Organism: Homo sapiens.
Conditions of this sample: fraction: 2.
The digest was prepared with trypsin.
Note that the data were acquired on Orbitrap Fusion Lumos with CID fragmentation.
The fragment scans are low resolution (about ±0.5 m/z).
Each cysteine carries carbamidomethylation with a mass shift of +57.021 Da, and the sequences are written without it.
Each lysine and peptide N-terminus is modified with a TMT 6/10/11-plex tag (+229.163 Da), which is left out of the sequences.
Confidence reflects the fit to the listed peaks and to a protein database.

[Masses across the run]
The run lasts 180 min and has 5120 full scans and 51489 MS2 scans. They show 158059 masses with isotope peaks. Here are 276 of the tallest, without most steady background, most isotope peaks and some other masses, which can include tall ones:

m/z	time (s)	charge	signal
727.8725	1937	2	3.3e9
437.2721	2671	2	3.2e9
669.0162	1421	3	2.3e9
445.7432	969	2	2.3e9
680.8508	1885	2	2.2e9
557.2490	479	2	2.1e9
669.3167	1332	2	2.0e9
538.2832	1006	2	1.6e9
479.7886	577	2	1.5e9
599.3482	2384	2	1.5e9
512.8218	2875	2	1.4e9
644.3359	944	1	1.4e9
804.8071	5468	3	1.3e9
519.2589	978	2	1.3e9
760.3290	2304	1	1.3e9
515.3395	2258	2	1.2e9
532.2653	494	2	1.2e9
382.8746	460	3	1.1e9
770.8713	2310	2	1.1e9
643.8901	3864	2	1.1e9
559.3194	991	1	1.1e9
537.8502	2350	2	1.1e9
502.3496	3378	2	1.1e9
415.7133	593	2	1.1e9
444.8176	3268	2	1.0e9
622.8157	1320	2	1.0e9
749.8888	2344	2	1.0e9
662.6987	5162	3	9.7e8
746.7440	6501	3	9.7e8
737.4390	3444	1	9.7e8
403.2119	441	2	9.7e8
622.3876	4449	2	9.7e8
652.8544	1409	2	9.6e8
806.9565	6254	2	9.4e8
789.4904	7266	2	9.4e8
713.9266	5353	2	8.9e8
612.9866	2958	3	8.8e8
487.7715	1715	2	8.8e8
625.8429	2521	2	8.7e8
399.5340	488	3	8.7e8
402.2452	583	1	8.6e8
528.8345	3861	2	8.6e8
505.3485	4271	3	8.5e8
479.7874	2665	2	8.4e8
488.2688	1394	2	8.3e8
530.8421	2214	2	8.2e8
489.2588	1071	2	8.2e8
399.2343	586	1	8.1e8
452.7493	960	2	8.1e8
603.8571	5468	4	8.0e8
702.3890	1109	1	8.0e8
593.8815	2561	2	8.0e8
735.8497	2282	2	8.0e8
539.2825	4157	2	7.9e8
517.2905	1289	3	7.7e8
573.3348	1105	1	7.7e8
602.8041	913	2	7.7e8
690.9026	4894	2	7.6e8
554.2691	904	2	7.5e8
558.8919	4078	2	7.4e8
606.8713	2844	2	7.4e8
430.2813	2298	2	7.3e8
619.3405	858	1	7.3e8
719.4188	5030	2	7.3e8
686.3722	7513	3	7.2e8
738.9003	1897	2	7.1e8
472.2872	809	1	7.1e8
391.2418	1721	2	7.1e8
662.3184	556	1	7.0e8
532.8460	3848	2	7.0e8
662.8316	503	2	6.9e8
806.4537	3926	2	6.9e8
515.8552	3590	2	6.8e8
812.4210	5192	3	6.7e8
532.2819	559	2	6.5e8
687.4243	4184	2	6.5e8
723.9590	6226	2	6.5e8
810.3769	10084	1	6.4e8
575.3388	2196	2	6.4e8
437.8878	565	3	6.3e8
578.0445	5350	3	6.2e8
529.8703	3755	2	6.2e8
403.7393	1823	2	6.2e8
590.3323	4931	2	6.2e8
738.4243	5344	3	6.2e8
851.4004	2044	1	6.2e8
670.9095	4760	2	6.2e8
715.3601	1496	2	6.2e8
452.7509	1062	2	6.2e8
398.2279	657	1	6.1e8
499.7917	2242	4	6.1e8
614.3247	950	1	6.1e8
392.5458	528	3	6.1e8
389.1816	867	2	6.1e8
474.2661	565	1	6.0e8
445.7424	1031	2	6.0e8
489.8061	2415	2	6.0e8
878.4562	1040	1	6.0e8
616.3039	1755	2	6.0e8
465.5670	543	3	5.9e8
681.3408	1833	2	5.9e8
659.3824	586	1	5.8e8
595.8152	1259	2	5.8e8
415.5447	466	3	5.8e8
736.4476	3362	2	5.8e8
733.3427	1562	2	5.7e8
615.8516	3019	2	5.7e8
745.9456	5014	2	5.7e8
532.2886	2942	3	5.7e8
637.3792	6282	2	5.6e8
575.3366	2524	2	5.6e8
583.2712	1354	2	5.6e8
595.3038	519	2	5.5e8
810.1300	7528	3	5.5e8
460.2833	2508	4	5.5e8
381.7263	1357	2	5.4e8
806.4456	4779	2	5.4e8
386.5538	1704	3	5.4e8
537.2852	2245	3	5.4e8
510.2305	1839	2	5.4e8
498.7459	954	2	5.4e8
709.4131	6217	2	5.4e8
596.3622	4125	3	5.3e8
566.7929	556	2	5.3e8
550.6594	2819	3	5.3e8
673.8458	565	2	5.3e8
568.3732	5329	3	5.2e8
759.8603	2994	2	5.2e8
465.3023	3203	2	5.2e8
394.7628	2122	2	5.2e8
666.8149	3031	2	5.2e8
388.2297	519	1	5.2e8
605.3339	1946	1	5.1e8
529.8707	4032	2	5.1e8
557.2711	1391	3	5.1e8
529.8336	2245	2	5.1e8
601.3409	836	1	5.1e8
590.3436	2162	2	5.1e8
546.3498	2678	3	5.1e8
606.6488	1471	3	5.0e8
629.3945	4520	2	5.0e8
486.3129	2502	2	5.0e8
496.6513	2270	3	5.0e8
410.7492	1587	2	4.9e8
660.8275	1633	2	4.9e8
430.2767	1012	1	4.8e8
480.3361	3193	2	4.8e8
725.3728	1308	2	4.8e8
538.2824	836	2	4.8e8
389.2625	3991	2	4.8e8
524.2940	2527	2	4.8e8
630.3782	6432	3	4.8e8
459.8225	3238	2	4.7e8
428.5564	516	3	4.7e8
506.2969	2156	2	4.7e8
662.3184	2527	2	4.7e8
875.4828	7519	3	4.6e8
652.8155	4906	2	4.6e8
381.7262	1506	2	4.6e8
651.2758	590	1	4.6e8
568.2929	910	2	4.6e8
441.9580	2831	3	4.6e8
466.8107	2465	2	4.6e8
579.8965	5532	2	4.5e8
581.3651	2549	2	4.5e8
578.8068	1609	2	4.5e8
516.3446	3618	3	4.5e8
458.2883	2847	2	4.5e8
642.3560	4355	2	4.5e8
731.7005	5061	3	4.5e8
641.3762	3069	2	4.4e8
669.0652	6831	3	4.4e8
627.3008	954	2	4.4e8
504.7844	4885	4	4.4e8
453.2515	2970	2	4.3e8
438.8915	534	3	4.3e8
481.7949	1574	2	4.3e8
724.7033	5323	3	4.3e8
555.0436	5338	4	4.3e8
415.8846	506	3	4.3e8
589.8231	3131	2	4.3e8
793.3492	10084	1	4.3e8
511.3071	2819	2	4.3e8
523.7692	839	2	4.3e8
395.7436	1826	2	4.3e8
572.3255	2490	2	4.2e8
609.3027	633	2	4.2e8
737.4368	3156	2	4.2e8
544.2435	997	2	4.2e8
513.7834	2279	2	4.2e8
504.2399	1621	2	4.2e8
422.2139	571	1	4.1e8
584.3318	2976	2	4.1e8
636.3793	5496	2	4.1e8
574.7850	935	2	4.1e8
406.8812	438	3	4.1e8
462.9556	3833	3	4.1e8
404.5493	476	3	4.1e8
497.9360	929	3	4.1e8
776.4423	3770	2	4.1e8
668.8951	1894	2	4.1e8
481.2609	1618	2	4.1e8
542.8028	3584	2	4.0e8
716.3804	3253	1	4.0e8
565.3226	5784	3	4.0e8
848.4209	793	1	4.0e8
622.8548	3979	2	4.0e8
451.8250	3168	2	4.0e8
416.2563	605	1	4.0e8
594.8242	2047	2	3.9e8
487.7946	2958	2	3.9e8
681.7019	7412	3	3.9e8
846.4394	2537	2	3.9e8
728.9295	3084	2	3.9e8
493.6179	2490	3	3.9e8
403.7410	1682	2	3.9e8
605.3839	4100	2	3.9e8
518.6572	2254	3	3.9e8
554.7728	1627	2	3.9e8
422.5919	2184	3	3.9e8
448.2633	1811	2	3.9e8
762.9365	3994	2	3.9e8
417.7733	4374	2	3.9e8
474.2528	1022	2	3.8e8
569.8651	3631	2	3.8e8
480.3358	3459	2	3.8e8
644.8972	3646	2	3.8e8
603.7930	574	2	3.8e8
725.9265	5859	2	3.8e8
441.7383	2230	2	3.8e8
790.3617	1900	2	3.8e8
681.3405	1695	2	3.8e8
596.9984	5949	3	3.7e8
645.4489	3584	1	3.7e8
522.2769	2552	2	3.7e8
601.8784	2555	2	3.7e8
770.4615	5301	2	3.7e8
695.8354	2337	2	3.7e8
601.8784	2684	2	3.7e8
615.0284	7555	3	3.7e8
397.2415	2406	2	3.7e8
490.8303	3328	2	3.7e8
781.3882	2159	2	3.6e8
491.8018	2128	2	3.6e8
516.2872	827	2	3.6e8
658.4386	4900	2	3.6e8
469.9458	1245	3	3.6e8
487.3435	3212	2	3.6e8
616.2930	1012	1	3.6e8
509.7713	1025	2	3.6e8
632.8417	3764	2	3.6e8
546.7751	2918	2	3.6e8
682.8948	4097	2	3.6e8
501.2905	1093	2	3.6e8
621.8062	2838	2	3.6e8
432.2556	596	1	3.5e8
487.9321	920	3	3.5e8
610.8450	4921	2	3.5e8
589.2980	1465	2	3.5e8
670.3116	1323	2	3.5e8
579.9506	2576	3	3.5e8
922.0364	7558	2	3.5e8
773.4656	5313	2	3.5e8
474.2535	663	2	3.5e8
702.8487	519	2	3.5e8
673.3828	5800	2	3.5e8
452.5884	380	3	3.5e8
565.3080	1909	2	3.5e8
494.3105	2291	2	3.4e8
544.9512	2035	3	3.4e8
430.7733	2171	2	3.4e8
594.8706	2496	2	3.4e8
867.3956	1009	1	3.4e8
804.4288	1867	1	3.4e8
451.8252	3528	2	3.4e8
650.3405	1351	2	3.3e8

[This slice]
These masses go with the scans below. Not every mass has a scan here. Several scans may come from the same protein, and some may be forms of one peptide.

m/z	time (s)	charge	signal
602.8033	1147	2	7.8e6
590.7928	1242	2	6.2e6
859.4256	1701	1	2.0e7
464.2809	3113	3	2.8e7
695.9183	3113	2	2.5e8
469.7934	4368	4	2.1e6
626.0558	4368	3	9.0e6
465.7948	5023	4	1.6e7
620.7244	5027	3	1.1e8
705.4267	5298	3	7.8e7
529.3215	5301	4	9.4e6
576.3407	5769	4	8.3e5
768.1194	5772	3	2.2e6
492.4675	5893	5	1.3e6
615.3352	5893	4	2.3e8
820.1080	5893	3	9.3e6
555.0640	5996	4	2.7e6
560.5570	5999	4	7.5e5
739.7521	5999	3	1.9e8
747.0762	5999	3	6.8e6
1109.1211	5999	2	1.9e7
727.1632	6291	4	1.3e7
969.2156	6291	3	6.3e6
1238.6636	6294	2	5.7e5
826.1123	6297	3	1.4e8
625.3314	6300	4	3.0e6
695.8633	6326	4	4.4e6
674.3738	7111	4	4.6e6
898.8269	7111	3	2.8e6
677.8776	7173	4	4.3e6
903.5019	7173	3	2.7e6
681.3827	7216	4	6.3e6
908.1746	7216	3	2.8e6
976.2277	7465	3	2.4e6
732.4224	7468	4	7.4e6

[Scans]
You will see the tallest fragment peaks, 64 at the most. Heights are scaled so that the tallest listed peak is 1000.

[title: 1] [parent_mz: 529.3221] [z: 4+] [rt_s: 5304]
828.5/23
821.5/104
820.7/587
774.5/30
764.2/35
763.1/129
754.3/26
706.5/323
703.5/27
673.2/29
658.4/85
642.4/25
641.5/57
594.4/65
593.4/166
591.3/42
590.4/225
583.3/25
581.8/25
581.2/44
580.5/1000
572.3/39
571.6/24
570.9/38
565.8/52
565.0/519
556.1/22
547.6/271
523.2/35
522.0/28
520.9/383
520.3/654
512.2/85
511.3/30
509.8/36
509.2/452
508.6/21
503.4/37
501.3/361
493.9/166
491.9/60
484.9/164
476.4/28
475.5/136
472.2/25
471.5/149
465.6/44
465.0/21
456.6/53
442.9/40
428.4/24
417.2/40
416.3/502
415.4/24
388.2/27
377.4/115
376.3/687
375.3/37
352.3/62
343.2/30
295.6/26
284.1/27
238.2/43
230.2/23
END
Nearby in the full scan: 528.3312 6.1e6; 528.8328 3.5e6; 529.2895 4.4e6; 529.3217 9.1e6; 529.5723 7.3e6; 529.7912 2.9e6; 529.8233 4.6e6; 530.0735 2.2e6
What it could be:
1. LEGELKGPELDVK [firm, 99%]
Marked peaks: 376.3 (y1) | 820.7 (b11(2+)) | 565.0 (b6(2+)) | 501.3 (a3) | 706.5 (b9(2+)) | 590.4 (y3) | 493.9 (y7(2+)) | 593.4 (b7(2+)) | 484.9 (y7-H2O(2+)) | 475.5 (y2) | 763.1 (b10(2+)) | 377.4 (y1+i) | 658.4 (b4) | 591.3 (y3+i) | 343.2 (b1) | 476.4 (y2+i) | 703.5 (y4) | 472.2 (b2)

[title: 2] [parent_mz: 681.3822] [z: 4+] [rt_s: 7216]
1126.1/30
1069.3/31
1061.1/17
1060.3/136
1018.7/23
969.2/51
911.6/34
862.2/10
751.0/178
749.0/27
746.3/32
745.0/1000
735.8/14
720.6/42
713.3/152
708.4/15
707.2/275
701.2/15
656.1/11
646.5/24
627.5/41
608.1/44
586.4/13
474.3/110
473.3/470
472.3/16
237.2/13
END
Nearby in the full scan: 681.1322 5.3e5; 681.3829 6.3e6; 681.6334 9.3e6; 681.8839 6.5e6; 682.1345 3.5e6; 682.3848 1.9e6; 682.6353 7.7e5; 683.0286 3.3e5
What it could be:
1. FSMPGFKGEGPEVDVTLPK [firm, 99%]
Marked peaks: 473.3 (y2) | 707.2 (y11(2+)) | 1060.3 (b16-H2O(2+)) | 474.3 (y2+i) | 969.2 (b14(2+)) | 720.6 (b9(2+)) | 627.5 (b7(2+)) | 911.6 (b13(2+)) | 1069.3 (b16(2+)) | 1126.1 (b17(2+)) | 749.0 (b10(2+)) | 1018.7 (b15(2+)) | 586.4 (y3)

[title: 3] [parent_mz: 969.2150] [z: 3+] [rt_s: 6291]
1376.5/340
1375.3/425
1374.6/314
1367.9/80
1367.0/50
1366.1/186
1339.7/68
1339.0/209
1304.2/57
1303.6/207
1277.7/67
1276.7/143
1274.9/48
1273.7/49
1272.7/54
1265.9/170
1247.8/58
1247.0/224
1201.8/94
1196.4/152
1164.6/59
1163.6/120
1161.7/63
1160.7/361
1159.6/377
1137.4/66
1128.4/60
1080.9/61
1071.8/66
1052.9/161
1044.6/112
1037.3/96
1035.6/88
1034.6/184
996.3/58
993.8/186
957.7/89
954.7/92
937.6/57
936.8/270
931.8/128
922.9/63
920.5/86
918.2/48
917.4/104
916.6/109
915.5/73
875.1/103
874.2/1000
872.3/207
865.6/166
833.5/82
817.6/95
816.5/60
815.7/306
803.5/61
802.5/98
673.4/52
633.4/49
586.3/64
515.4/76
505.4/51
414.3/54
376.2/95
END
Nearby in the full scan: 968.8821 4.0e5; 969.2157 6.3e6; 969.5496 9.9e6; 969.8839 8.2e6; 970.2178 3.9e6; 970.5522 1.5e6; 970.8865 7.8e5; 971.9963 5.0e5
What it could be:
1. ALTASEIEDLKLENSSLQEK [firm, 99%]
Marked peaks: 874.2 (y11(2+)) | 1159.6 (b9) | 815.7 (b11(2+)) | 936.8 (b13(2+)) | 1247.0 (y18(2+)) | 872.3 (b12(2+)) | 1303.6 (y19(2+)) | 993.8 (b14(2+)) | 1034.6 (y7) | 1265.9 (b19(2+)) | 1052.9 (y14(2+)) | 1196.4 (y17(2+)) | 1276.7 (y9) | 931.8 (y12(2+)) | 1163.6 (y8) | 1044.6 (b8) | 802.5 (b6) | 1037.3 (b15(2+)) | 376.2 (y1) | 817.6 (y10(2+)) | 1035.6 (y7+i) | 920.5 (y6) | 833.5 (y5) | 515.4 (b3) | 915.5 (b7) | 1277.7 (y9+i) | 1137.4 (b17(2+)) | 586.3 (b4) | 1080.9 (b16(2+)) | 803.5 (b6+i) | 1164.6 (y8+i) | 996.3 (y13(2+)) | 414.3 (b2) | 1272.7 (b10) | 673.4 (b5) | 505.4 (y2) | 1273.7 (b10+i) | 633.4 (y3)

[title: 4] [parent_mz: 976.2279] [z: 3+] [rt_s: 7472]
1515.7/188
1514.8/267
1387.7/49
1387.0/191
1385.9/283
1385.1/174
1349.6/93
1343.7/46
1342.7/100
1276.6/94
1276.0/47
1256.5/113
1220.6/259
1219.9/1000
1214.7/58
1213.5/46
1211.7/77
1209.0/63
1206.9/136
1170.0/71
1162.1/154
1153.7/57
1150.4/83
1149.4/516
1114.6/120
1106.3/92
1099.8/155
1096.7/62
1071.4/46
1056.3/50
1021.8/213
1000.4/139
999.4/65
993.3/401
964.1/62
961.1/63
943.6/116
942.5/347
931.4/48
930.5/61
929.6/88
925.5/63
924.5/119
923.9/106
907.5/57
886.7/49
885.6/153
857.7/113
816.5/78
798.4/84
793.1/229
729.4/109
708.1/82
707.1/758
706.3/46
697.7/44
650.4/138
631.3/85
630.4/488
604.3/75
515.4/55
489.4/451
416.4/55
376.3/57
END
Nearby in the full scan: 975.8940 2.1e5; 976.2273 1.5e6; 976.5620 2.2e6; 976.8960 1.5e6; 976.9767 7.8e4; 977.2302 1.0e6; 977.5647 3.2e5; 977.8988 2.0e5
What it could be:
1. GEVDVSLANVEGDLKGPALDIK [firm, 99%]
Marked peaks: 1219.9 (b20(2+)) | 707.1 (y9(2+)) | 1149.4 (y18(2+)) | 630.4 (b4) | 489.4 (y2) | 993.3 (b15(2+)) | 942.5 (y7) | 1514.8 (b13) | 793.1 (y11(2+)) | 1021.8 (b16(2+)) | 1515.7 (b13+i) | 1099.8 (y17(2+)) | 1162.1 (b19(2+)) | 885.6 (y6) | 650.4 (y8(2+)) | 1206.9 (y19(2+)) | 1114.6 (b9) | 924.5 (y7-H2O) | 943.6 (y7+i) | 1256.5 (y20(2+)) | 857.7 (y12(2+)) | 729.4 (b5) | 1342.7 (b11) | 1276.6 (b21(2+)) | 929.6 (b7) | 631.3 (b4+i) | 798.4 (b6-H2O) | 816.5 (b6) | 604.3 (y3) | 964.1 (y14(2+)) | 930.5 (b7+i) | 376.3 (y1) | 515.4 (b3) | 1056.3 (y16(2+)) | 886.7 (y6+i) | 1343.7 (b11+i)

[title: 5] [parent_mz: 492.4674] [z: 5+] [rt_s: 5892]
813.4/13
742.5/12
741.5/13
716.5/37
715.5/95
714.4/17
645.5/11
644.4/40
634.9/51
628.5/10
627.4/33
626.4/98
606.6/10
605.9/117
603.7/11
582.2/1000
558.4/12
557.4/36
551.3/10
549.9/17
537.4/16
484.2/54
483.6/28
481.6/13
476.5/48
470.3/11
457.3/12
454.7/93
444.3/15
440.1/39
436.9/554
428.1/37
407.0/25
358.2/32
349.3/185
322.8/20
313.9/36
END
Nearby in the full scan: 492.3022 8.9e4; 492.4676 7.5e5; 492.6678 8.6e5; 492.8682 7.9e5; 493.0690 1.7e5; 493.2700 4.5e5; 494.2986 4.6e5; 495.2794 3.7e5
What it could be:
1. VDISAPDVDVHGPDWHLK [firm, 98%]
Marked peaks: 582.2 (y13(3+)) | 605.9 (y14(3+)) | 626.4 (y3) | 715.5 (b5) | 644.4 (b4) | 716.5 (b5+i) | 557.4 (b3) | 313.9 (y3(2+)) | 627.4 (y3+i) | 558.4 (b3+i) | 645.5 (b4+i)

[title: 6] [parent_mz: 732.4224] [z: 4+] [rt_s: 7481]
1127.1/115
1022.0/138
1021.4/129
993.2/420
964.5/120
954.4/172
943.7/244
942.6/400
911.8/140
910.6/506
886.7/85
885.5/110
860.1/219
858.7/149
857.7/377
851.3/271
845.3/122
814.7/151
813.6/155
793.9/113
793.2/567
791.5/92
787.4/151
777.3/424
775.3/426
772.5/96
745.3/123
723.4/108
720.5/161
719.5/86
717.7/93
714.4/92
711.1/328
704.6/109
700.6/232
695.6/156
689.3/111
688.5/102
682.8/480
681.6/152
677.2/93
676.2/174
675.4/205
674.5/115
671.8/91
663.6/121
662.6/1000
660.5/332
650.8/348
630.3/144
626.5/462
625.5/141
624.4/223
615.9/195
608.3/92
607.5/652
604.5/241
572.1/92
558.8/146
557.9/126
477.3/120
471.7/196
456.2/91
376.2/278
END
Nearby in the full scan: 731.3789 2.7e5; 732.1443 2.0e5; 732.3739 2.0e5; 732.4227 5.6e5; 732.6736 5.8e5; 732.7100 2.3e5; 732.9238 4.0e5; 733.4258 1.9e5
The same neutral mass as scan 4, at another charge and at about the same time. The peaks in common include scan 4's b4, b15(2+), y1, y3, y6, y7, y11(2+) and y12(2+).
What it could be:
1. GEVDVSLANVEGDLKGPALDIK [firm, 99%]
Marked peaks: 793.2 (y11(2+)) | 993.2 (b15(2+)) | 942.6 (y7) | 857.7 (y12(2+)) | 376.2 (y1) | 943.7 (y7+i) | 604.5 (y3) | 700.6 (b12(2+)) | 630.3 (b4) | 885.5 (y6) | 671.8 (b11(2+))

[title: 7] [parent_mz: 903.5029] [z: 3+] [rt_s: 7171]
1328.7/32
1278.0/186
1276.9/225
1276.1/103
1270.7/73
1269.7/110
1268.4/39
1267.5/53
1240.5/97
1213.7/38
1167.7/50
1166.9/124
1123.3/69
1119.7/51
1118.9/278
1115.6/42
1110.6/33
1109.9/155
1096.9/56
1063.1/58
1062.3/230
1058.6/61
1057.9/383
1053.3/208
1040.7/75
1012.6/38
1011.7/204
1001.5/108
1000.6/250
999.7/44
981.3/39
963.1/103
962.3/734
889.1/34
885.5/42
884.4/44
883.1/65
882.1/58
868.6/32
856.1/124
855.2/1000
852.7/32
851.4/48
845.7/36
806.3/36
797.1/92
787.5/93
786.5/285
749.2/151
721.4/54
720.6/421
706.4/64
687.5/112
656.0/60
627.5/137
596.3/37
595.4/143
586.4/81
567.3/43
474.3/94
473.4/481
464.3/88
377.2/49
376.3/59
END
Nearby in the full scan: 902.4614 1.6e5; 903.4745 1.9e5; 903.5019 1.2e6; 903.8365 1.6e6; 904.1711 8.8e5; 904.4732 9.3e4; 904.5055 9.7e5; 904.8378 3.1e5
What it could be:
1. FSMPGFKGEGPDVDVTLPK [firm, 99%]
Marked peaks: 855.2 (b12(2+)) | 962.3 (b14(2+)) | 473.4 (y2) | 720.6 (b9(2+)) | 1057.9 (y16(2+)) | 786.5 (y5) | 1118.9 (b17(2+)) | 1000.6 (y7) | 1062.3 (b16(2+)) | 1011.7 (b15(2+)) | 749.2 (b10(2+) or y17(3+)) | 595.4 (b3) | 627.5 (b7(2+)) | 1166.9 (y18(2+) or b18(2+)) | 687.5 (y4) | 1269.7 (y10) | 1001.5 (y7+i) | 474.3 (y2+i) | 787.5 (y5+i) | 464.3 (b2) | 586.4 (y3) | 1270.7 (y10+i) | 1123.3 (y17(2+)) | 656.0 (b8(2+)) | 376.3 (y1) | 567.3 (a3) | 1115.6 (y8) | 596.3 (b3+i)

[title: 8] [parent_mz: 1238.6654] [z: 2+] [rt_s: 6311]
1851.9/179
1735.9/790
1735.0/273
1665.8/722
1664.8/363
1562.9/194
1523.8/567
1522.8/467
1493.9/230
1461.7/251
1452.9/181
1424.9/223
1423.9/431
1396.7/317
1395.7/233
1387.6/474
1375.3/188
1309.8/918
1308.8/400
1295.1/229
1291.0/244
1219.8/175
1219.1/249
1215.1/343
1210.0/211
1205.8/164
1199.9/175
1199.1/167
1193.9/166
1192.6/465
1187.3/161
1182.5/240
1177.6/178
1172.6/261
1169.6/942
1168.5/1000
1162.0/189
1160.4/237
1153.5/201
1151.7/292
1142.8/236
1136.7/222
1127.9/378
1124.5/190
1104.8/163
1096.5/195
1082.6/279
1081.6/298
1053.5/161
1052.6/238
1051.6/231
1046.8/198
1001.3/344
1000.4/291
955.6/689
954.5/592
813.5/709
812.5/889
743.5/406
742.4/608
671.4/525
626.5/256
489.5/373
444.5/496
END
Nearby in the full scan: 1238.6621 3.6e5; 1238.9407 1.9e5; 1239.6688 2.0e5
What it could be:
1. VDINAPDVDVQGPDWHLK [firm, 99%]
Marked peaks: 1168.5 (b9) | 812.5 (y4) | 742.4 (b5) | 954.5 (b7) | 671.4 (b4) | 444.5 (b2) | 1522.8 (y11) | 1423.9 (y10) | 1308.8 (y9) | 489.5 (y2) | 1664.8 (b14) | 1081.6 (y7) | 1735.0 (y13) | 626.5 (y3) | 1395.7 (b11) | 1424.9 (y10+i) | 1452.9 (b12)

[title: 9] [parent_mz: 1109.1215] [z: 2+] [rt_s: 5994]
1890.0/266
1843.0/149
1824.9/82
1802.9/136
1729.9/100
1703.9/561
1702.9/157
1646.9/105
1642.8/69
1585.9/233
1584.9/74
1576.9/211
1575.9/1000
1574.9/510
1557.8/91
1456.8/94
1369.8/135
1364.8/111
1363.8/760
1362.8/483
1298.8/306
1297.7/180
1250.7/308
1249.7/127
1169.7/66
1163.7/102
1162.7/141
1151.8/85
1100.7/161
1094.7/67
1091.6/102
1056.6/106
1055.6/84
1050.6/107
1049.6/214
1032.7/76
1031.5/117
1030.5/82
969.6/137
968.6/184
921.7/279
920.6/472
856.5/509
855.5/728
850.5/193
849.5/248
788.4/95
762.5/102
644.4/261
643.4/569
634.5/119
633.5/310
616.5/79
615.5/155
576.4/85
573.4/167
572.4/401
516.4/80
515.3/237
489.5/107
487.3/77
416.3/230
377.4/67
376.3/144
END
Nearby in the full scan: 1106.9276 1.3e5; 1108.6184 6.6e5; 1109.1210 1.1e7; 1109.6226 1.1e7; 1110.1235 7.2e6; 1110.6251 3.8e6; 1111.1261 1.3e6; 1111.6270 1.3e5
What it could be:
1. VSVGAPDLSLEASEGSIK [firm, 99%]
Marked peaks: 855.5 (b7) | 643.4 (b5) | 1574.9 (y13) | 856.5 (b7+i) | 1362.8 (y11) | 920.6 (y7) | 572.4 (b4) | 633.5 (y4) | 921.7 (y7+i) | 644.4 (b5+i) | 849.5 (y6) | 515.3 (b3) | 416.3 (b2) | 1049.6 (y8) | 968.6 (b8) | 1297.7 (b11) | 573.4 (b4+i) | 1702.9 (y15) | 615.5 (a5 or y4-H2O) | 376.3 (y1) | 1162.7 (y9) | 969.6 (b8+i) | 1249.7 (y10) | 634.5 (y4+i) | 489.5 (y2) | 1050.6 (y8+i) | 762.5 (y5) | 1163.7 (y9+i) | 788.4 (y13(2+)) | 1557.8 (y13-NH3) | 576.4 (y3) | 1055.6 (b9) | 516.4 (b3+i) | 487.3 (a3) | 1584.9 (b14)

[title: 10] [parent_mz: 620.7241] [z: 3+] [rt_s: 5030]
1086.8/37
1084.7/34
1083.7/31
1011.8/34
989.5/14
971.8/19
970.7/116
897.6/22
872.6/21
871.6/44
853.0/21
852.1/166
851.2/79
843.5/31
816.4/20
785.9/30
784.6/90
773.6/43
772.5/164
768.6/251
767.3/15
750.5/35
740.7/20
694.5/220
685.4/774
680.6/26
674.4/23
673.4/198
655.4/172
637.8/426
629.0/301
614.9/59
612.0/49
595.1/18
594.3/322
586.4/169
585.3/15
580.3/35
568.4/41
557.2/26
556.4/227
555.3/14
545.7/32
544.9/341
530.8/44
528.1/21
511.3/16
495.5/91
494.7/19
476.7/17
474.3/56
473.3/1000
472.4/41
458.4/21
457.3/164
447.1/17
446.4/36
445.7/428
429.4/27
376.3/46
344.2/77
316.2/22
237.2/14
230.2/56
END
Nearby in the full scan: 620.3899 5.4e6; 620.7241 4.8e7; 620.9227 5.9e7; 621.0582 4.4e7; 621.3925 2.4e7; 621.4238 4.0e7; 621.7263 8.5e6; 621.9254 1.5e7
What it could be:
1. MKGDVVVSLPK [firm, 99%]
Marked peaks: 473.3 (y2) | 685.4 (b9-H2O(2+)) | 445.7 (b4(2+)) | 637.8 (b8(2+)) | 544.9 (b6(2+)) | 594.3 (b7(2+)) | 629.0 (b8-H2O(2+)) | 694.5 (b9(2+)) | 673.4 (y4) | 655.4 (y4-H2O) | 586.4 (y3) | 772.5 (y5) | 970.7 (y7) | 495.5 (b5(2+)) | 474.3 (y2+i) | 376.3 (y1) | 871.6 (y6) | 773.6 (y5+i) | 568.4 (y3-H2O) | 750.5 (y10(2+)) | 674.4 (y4+i) | 971.8 (y7+i) | 989.5 (b5)

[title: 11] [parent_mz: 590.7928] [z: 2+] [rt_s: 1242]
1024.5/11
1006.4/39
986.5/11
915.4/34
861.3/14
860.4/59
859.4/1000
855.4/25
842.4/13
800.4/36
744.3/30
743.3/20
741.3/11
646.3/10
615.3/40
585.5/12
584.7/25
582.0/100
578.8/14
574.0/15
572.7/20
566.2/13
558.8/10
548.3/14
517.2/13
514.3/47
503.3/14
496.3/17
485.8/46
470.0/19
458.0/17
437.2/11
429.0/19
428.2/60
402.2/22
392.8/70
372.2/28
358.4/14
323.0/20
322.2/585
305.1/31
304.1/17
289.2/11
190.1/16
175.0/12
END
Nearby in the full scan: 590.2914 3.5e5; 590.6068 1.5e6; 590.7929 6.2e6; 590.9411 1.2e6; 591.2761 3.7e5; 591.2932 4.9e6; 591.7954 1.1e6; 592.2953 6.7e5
What it could be:
1. QQEEDFR [firm, 99%]
Marked peaks: 859.4 (b5) | 322.2 (y2) | 582.0 (parent-H2O(2+)) | 860.4 (b5+i) | 615.3 (b3) | 1006.4 (b6) | 305.1 (y2-NH3) | 744.3 (b4) | 437.2 (y3)

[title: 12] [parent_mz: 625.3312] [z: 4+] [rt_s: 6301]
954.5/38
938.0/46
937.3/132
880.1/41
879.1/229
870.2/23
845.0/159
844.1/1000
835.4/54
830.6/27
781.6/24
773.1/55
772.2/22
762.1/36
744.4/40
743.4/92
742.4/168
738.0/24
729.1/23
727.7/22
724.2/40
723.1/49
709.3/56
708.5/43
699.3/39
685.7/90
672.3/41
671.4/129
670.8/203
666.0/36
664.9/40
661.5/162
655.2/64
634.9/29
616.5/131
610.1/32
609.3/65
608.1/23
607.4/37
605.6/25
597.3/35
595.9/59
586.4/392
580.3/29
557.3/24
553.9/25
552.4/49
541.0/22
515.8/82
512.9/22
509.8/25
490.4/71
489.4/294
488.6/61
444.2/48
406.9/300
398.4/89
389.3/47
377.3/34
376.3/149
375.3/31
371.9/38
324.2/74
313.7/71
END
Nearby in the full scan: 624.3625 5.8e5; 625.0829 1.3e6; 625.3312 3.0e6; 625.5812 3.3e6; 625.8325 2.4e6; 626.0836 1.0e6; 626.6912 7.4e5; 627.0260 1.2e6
Against scan 8, this peptide measures about 21.98 Da heavier. Shared peaks include scan 8's b2, b4, b5, b7 and y2.
What it could be:
1. VDINAPDVDVQGPDWHLK, carrying a sodium ion in place of a proton (+21.982 Da) at an undetermined site [good, 90%]
Marked peaks: 844.1 (b14(2+)) | 586.4 (y13(3+)) | 406.9 (y4(2+)) | 489.4 (y2) | 879.1 (y13(2+)) | 742.4 (b5) | 376.3 (y1) | 937.3 (b15(2+)) | 671.4 (b4) | 743.4 (b5+i) | 685.7 (y16(3+)) | 515.8 (y11(3+)) | 490.4 (y2+i) | 444.2 (b2) | 672.3 (b4+i) | 954.5 (b7) | 377.3 (y1+i) | 557.3 (b3)

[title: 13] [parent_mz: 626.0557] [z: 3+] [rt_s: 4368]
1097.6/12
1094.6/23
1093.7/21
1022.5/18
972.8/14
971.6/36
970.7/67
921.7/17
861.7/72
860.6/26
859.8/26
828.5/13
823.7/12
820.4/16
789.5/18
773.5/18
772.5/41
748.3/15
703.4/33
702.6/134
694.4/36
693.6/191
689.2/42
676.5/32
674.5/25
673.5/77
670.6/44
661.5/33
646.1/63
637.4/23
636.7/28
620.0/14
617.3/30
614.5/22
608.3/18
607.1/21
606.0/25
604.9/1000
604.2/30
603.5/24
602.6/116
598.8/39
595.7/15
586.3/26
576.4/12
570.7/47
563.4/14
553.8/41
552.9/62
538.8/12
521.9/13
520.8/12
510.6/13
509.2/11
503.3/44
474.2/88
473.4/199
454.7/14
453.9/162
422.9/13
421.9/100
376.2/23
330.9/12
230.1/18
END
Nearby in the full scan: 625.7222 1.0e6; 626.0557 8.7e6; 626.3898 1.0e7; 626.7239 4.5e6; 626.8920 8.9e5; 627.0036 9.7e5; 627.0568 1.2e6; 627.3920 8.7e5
Relative to scan 10, this peptide measures about 15.99 Da heavier. Shared peaks include that scan's y1, y2, y3, y4, y5 and y7. Shifted by that mass, divided by the ion's charge: scan 10's b4(2+) to 453.9, b5(2+) to 503.3, b6(2+) to 552.9, b7(2+) to 602.6, b8(2+) to 646.1.
What it could be:
1. M[Oxidation]KGDVVVSLPK [firm, 99%]
Marked peaks: 473.4 (y2) | 693.6 (b9-H2O(2+)) | 453.9 (b4(2+)) | 702.6 (b9(2+)) | 602.6 (b7(2+)) | 673.5 (y4) | 970.7 (y7) | 646.1 (b8(2+)) | 552.9 (b6(2+)) | 503.3 (b5(2+)) | 772.5 (y5) | 971.6 (y7+i) | 586.3 (y3) | 674.5 (y4+i) | 376.2 (y1) | 773.5 (y5+i)

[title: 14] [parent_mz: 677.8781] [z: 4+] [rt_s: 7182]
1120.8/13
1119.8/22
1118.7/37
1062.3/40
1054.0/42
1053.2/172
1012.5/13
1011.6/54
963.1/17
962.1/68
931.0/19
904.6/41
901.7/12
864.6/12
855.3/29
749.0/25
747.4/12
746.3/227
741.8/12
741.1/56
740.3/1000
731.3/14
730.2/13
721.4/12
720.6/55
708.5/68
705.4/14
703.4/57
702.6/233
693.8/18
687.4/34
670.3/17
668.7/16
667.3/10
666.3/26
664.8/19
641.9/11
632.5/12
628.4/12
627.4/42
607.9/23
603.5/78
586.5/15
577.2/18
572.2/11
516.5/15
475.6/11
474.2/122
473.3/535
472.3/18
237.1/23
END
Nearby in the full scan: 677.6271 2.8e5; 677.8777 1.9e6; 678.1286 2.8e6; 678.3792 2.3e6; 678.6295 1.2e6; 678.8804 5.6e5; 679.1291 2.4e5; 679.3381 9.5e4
Same neutral mass as scan 7, in a different charge state and at about the same time. Shared peaks include scan 7's b7(2+), b9(2+), b14(2+), b15(2+), b16(2+), b17(2+), y2 and y4.
What it could be:
1. FSMPGFKGEGPDVDVTLPK [firm, 99%]
Marked peaks: 740.3 (b10-H2O(2+) or b10-NH3(2+)) | 473.3 (y2) | 1053.2 (b16-H2O(2+)) | 474.2 (y2+i) | 962.1 (b14(2+)) | 720.6 (b9(2+)) | 1011.6 (b15(2+)) | 627.4 (b7(2+)) | 904.6 (b13(2+)) | 1062.3 (b16(2+)) | 1118.7 (b17(2+)) | 687.4 (y4) | 237.1 (y2(2+))

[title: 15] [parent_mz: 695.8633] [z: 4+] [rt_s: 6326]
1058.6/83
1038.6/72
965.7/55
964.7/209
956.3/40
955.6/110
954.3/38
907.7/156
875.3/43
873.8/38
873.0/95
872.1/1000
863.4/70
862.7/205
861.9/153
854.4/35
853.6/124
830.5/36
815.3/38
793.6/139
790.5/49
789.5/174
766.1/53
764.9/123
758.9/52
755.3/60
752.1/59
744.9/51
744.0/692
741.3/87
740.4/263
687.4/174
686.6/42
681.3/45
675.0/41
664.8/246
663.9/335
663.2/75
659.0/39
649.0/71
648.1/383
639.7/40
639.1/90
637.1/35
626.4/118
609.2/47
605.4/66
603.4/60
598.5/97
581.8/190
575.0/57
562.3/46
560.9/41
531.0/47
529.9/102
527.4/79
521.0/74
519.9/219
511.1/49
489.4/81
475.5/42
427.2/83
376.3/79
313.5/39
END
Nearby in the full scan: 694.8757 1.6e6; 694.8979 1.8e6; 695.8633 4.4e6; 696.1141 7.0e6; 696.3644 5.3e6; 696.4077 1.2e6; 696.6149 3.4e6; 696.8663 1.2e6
What it could be:
1. APEVNLNAPDVDVHGPDWNLK plus a sodium ion in place of a proton (+21.982 Da), site not determined [good, 90%]
Marked peaks: 872.1 (y13(2+)) | 744.0 (b12(2+)) | 648.1 (y9(2+)) | 740.4 (b5) | 519.9 (b8(2+)) | 964.7 (y15(2+)) | 581.8 (y13(3+)) | 789.5 (y4) | 907.7 (y14(2+)) | 861.9 (b14(2+)) | 793.6 (b13(2+)) | 853.6 (b6 or b14-NH3(2+)) | 626.4 (b4) | 955.6 (y15-H2O(2+)) | 529.9 (y7(2+)) | 598.5 (y8(2+) or a4) | 741.3 (b5+i) | 1058.6 (y7) | 489.4 (y2) | 376.3 (y1) | 527.4 (b3) | 1038.6 (b8) | 603.4 (y3) | 790.5 (y4+i) | 686.6 (b11(2+))

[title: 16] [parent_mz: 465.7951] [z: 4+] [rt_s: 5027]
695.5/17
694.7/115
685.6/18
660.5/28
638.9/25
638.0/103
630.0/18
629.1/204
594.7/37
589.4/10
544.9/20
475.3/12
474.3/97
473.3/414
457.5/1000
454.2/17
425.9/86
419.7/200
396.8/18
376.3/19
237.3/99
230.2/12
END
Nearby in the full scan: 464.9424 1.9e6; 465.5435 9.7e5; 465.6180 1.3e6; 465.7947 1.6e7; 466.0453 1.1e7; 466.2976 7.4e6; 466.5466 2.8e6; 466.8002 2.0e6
The same neutral mass as scan 10, in a different charge state and at about the same time. The peaks in common include scan 10's b7(2+), b8(2+), b9(2+) and y2.
What it could be:
1. MKGDVVVSLPK [firm, 99%]
Marked peaks: 473.3 (y2) | 629.1 (b8-H2O(2+)) | 694.7 (b9(2+)) | 638.0 (b8(2+)) | 237.3 (y2(2+)) | 474.3 (y2+i) | 594.7 (b7(2+))

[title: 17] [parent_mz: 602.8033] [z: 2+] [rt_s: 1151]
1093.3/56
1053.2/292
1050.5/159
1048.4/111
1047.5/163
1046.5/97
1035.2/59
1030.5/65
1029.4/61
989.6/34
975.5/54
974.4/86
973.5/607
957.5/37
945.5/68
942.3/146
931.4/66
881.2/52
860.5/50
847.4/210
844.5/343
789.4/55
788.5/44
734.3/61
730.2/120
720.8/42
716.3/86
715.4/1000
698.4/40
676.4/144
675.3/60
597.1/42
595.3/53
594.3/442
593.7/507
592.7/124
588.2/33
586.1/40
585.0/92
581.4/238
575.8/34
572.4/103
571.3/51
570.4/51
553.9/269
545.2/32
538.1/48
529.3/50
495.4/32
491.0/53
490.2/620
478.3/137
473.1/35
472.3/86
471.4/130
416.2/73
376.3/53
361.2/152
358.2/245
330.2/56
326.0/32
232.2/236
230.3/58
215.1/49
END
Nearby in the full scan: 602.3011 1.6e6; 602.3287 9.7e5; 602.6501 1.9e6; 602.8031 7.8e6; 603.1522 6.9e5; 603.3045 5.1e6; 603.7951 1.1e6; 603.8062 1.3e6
What it could be:
1. QLEDEEGR [firm, 99%]
Marked peaks: 715.4 (b4) | 490.2 (y4) | 973.5 (b6) | 593.7 (parent-H2O(2+)) | 844.5 (b5) | 358.2 (b1) | 232.2 (y2) | 847.4 (y7) | 361.2 (y3) | 471.4 (b2) | 572.4 (a3) | 974.4 (b6+i) | 945.5 (a6) | 1030.5 (b7) | 734.3 (y6) | 330.2 (a1) | 491.0 (y4+i) | 215.1 (y2-NH3) | 698.4 (b4-NH3) | 588.2 (y5-NH3)

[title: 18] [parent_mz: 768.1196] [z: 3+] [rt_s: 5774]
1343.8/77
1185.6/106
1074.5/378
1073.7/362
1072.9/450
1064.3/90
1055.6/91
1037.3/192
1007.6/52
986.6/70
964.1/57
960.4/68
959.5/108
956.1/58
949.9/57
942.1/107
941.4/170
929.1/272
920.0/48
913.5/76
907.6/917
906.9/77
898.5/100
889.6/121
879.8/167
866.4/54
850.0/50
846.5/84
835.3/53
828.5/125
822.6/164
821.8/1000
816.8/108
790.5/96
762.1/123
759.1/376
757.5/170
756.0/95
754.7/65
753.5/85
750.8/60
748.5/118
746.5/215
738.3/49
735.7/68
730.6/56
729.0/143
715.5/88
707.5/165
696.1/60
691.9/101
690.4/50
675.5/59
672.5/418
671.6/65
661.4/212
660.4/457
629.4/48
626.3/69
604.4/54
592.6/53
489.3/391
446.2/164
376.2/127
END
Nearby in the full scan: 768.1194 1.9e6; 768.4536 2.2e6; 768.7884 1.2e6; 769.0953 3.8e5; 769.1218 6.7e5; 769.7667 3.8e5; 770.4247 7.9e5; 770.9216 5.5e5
What it could be:
1. TDVDVSLPKVEGDLK [firm, 99%]
Marked peaks: 821.8 (b11(2+) or y11(2+)) | 907.6 (b13(2+)) | 660.4 (b4) | 672.5 (y8(2+)) | 489.3 (y2) | 929.1 (y13(2+)) | 661.4 (y4) | 879.8 (y12(2+)) | 707.5 (b9(2+)) | 446.2 (b2) | 729.0 (y9(2+)) | 376.2 (y1) | 828.5 (b6-H2O) | 762.1 (parent-H2O(3+)) | 889.6 (y6) | 959.5 (b7) | 898.5 (b13-H2O(2+)) | 790.5 (y5) | 846.5 (b6) | 1343.8 (y8) | 986.6 (y14(2+)) | 960.4 (b7+i) | 964.1 (b14(2+)) | 604.4 (y3) | 850.0 (b12(2+)) | 920.0 (y13-H2O(2+))

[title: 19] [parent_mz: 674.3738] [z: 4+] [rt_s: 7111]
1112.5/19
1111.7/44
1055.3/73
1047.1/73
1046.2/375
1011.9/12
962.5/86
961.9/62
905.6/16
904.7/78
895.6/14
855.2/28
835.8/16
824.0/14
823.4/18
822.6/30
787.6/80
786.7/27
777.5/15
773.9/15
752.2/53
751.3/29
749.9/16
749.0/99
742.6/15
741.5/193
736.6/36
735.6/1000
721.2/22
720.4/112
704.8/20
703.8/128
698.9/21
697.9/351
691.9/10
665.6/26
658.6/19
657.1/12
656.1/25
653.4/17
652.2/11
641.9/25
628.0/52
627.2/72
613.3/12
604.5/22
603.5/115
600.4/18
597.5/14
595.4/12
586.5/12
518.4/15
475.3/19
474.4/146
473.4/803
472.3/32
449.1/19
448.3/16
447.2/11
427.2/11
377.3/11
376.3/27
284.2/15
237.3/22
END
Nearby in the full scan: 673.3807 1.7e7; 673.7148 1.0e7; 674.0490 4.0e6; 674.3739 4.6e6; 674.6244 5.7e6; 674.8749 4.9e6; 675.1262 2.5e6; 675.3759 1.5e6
What it could be:
1. FSMPGFKGEGPDVDVSLPK [firm, 99%]
Marked peaks: 473.4 (y2) | 1046.2 (b16-H2O(2+)) | 474.4 (y2+i) | 720.4 (b9(2+)) | 749.0 (b10(2+)) | 904.7 (b13(2+)) | 1055.3 (b16(2+)) | 961.9 (b14(2+)) | 1111.7 (b17(2+)) | 855.2 (b12(2+)) | 376.3 (y1) | 237.3 (y2(2+))

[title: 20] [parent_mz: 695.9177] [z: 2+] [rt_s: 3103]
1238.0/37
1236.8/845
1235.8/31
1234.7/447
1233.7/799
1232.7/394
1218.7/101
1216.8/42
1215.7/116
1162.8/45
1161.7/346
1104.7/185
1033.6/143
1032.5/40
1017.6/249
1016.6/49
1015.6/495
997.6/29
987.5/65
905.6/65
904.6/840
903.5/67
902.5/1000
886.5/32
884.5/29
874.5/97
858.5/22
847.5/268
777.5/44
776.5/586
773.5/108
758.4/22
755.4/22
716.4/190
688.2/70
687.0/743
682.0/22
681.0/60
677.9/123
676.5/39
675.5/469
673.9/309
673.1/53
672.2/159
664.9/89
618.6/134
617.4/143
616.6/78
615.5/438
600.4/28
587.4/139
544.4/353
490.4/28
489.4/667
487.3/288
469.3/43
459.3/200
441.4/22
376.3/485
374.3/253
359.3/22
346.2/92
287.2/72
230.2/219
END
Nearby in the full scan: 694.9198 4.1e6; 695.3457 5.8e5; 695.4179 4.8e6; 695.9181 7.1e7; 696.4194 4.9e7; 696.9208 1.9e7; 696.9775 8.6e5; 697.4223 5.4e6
What it could be:
1. GSLGATGEIK [firm, 99%]
Marked peaks: 902.5 (b8) | 904.6 (y7) | 687.0 (parent-H2O(2+)) | 489.4 (y2) | 776.5 (y5) | 1015.6 (b9) | 376.3 (y1) | 675.5 (y4) | 615.5 (b5) | 544.4 (b4) | 487.3 (b3) | 847.5 (y6) | 374.3 (b2) | 1017.6 (y8) | 459.3 (a3) | 716.4 (b6) | 1104.7 (y9) | 587.4 (a5) | 773.5 (b7) | 874.5 (a8) | 346.2 (a2) | 616.6 (b5+i) | 287.2 (b1) | 903.5 (b8+i) | 905.6 (y7+i) | 987.5 (a9) | 1016.6 (b9+i) | 777.5 (y5+i) | 469.3 (b3-H2O) | 676.5 (y4+i) | 886.5 (y7-H2O) | 997.6 (b9-H2O) | 884.5 (b8-H2O) | 490.4 (y2+i) | 600.4 (y3-H2O) | 755.4 (b7-H2O) | 758.4 (y5-H2O) | 359.3 (y1-NH3)

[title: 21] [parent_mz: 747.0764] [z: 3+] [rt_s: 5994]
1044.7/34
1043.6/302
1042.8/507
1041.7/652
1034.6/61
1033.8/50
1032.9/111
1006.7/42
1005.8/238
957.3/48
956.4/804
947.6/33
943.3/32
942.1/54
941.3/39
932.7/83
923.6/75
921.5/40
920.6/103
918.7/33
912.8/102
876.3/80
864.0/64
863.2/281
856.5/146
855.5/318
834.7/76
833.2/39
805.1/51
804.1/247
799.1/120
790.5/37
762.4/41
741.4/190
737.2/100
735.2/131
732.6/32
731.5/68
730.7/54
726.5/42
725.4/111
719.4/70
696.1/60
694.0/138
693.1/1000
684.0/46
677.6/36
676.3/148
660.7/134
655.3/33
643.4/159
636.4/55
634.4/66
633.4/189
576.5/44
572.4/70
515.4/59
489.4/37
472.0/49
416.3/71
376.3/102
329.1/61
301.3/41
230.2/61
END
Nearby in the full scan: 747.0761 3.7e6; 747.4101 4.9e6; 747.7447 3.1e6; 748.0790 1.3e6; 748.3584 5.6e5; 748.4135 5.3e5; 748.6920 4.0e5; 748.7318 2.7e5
Relative to scan 9, the neutral mass is about 21.98 Da heavier. Shared peaks include that scan's b5, b7, y1, y2, y3, y4, y5 and y7. Moved by the same mass, divided by the ion's charge: that scan's y13(2+) to 799.1.
What it could be:
1. VSVGAPDLSLEASEGSIK with a sodium ion in place of a proton (+21.982 Da) (unlocalised) [good, 90%]
Marked peaks: 693.1 (y11(2+)) | 956.4 (y17(2+)) | 855.5 (b7) | 863.2 (y15(2+)) | 804.1 (b14(2+)) | 633.4 (y4) | 643.4 (b5) | 856.5 (b7+i) | 660.7 (b11(2+)) | 799.1 (y13(2+)) | 920.6 (y7) | 912.8 (y16(2+)) | 376.3 (y1) | 932.7 (b17(2+)) | 834.7 (y14(2+)) | 416.3 (b2) | 572.4 (b4) | 634.4 (y4+i) | 696.1 (b12(2+)) | 515.4 (b3) | 636.4 (y10(2+)) | 576.5 (y3) | 301.3 (a1) | 762.4 (y5) | 921.5 (y7+i) | 489.4 (y2)

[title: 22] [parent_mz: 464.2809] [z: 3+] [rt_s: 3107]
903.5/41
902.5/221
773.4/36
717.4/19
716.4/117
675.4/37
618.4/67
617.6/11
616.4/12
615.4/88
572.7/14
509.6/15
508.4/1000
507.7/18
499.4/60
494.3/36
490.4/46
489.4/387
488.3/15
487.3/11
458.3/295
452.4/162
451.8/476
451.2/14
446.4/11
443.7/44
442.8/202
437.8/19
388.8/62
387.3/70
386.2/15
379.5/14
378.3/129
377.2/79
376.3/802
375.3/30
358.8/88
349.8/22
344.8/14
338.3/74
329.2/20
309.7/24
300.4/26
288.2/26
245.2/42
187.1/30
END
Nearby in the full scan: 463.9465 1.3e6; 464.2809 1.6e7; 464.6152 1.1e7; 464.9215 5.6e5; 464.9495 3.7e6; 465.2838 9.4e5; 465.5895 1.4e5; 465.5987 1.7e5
The same neutral mass as scan 20, in a different charge state and at about the same time. The peaks in common include that scan's b3, b5, b6, b7, b8, y1, y2 and y4.
What it could be:
1. GSLGATGEIK [firm, 99%]
Marked peaks: 508.4 (b9(2+)) | 376.3 (y1) | 451.8 (b8(2+)) | 489.4 (y2) | 458.3 (parent-H2O(3+)) | 902.5 (b8) | 442.8 (b8-H2O(2+)) | 378.3 (b7-H2O(2+)) | 716.4 (b6) | 615.4 (b5) | 358.8 (b6(2+)) | 377.2 (y1+i) | 338.3 (y4(2+)) | 387.3 (b7(2+)) | 618.4 (y3) | 388.8 (y5(2+)) | 499.4 (b9-H2O(2+)) | 490.4 (y2+i) | 245.2 (y2(2+)) | 903.5 (b8+i) | 675.4 (y4) | 773.4 (b7) | 309.7 (y3(2+)) | 349.8 (b6-H2O(2+)) | 717.4 (b6+i) | 616.4 (b5+i) | 487.3 (b3)

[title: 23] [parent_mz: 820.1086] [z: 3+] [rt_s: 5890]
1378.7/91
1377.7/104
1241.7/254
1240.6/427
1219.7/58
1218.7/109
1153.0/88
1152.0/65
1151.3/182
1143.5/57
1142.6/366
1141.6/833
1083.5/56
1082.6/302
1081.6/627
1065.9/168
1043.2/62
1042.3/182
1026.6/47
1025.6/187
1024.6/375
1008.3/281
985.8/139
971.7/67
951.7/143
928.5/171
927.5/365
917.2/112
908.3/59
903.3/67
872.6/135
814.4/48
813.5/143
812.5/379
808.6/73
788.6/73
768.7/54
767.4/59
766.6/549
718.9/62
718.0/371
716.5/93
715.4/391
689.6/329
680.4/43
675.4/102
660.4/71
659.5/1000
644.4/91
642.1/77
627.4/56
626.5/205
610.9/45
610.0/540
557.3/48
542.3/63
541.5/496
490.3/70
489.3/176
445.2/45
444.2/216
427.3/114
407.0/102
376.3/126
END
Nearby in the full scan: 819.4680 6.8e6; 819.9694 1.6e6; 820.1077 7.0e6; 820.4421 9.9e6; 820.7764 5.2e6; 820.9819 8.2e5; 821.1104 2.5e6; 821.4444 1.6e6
Same neutral mass as scan 5, at another charge and at about the same time. Shared peaks include scan 5's b3, b4, b5 and y3.
What it could be:
1. VDISAPDVDVHGPDWHLK [firm, 99%]
Marked peaks: 659.5 (y9(2+)) | 1141.6 (b9) | 1081.6 (y7) | 766.6 (y11(2+) or b13(2+)) | 610.0 (y8(2+)) | 541.5 (y7(2+)) | 1240.6 (b10) | 715.4 (b5) | 812.5 (y4 or b6) | 1024.6 (y6) | 718.0 (b12(2+)) | 1142.6 (b9+i) | 927.5 (y5 or b7) | 689.6 (b11(2+)) | 1082.6 (y7+i) | 1008.3 (y16(2+)) | 1241.7 (b10+i) | 444.2 (b2) | 626.5 (y3) | 1025.6 (y6+i) | 1042.3 (b17(2+)) | 489.3 (y2) | 1065.9 (y17(2+)) | 951.7 (y15(2+)) | 985.8 (b16(2+)) | 872.6 (y13(2+)) | 376.3 (y1) | 427.3 (b2-NH3) | 917.2 (b15(2+)) | 1218.7 (y8) | 1377.7 (b11) | 407.0 (y4(2+) or b6(2+)) | 716.5 (b5+i) | 1378.7 (b11+i) | 644.4 (b4) | 490.3 (y2+i) | 1219.7 (y8+i) | 627.4 (y3+i) | 557.3 (b3) | 1026.6 (b8) | 445.2 (b2+i) | 680.4 (b11-H2O(2+))

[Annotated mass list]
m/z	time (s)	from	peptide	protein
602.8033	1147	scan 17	QLEDEEGR	HMMR
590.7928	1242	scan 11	QQEEDFR	HMMR
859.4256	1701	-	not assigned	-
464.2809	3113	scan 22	GSLGATGEIK	AHNAK
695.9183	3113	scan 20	GSLGATGEIK	AHNAK
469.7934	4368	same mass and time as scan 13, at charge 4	M[Oxidation]KGDVVVSLPK	AHNAK
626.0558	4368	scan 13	M[Oxidation]KGDVVVSLPK	AHNAK
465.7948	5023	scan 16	MKGDVVVSLPK	AHNAK
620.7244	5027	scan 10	MKGDVVVSLPK	AHNAK
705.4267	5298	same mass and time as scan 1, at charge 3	LEGELKGPELDVK	AHNAK
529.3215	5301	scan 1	LEGELKGPELDVK	AHNAK
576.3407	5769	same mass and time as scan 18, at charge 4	TDVDVSLPKVEGDLK	AHNAK
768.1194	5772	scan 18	TDVDVSLPKVEGDLK	AHNAK
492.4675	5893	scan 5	VDISAPDVDVHGPDWHLK	AHNAK
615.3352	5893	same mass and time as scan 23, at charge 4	VDISAPDVDVHGPDWHLK	AHNAK
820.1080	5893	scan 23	VDISAPDVDVHGPDWHLK	AHNAK
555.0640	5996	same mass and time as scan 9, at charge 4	VSVGAPDLSLEASEGSIK	AHNAK
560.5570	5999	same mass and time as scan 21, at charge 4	VSVGAPDLSLEASEGSIK and a sodium ion in place of a proton (+21.982 Da), position not fixed by the fragments	AHNAK
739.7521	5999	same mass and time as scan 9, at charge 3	VSVGAPDLSLEASEGSIK	AHNAK
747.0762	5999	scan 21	VSVGAPDLSLEASEGSIK with a sodium ion in place of a proton (+21.982 Da); the site is not settled	AHNAK
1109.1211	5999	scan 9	VSVGAPDLSLEASEGSIK	AHNAK
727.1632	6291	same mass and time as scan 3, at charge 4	ALTASEIEDLKLENSSLQEK	HMMR
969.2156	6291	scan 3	ALTASEIEDLKLENSSLQEK	HMMR
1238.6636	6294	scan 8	VDINAPDVDVQGPDWHLK	AHNAK
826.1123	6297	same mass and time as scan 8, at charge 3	VDINAPDVDVQGPDWHLK	AHNAK
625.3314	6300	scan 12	VDINAPDVDVQGPDWHLK and a sodium ion in place of a proton (+21.982 Da), position not fixed by the fragments	AHNAK
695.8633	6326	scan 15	APEVNLNAPDVDVHGPDWNLK + a sodium ion in place of a proton (+21.982 Da) (site open)	AHNAK
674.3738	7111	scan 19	FSMPGFKGEGPDVDVSLPK	AHNAK
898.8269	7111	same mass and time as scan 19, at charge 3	FSMPGFKGEGPDVDVSLPK	AHNAK
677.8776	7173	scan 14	FSMPGFKGEGPDVDVTLPK	AHNAK
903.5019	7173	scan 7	FSMPGFKGEGPDVDVTLPK	AHNAK
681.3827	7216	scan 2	FSMPGFKGEGPEVDVTLPK	AHNAK
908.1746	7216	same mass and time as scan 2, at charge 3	FSMPGFKGEGPEVDVTLPK	AHNAK
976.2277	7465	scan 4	GEVDVSLANVEGDLKGPALDIK	AHNAK
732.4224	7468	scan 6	GEVDVSLANVEGDLKGPALDIK	AHNAK

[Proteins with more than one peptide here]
- Scans 1, 2, 4, 5, 6, 7, 8, 9, 10, 12, 13, 14, 15, 16, 18, 19, 20, 21, 22 and 23: 12 peptides of Neuroblast differentiation-associated protein AHNAK (AHNAK, Q09666). These scans cover residues 1364-1381, 1595-1609, 2337-2349, 3132-3149, 3235-3256, 3453-3473, 3610-3628, 3685-3695, 4324-4342, 4788-4806, 5385-5402 and 5463-5472 of its 5890 residues.
- Scans 3, 11 and 17: 3 peptides of Hyaluronan mediated motility receptor (HMMR, O75330). These scans cover residues 464-483, 546-552 and 554-561 of its 724 residues.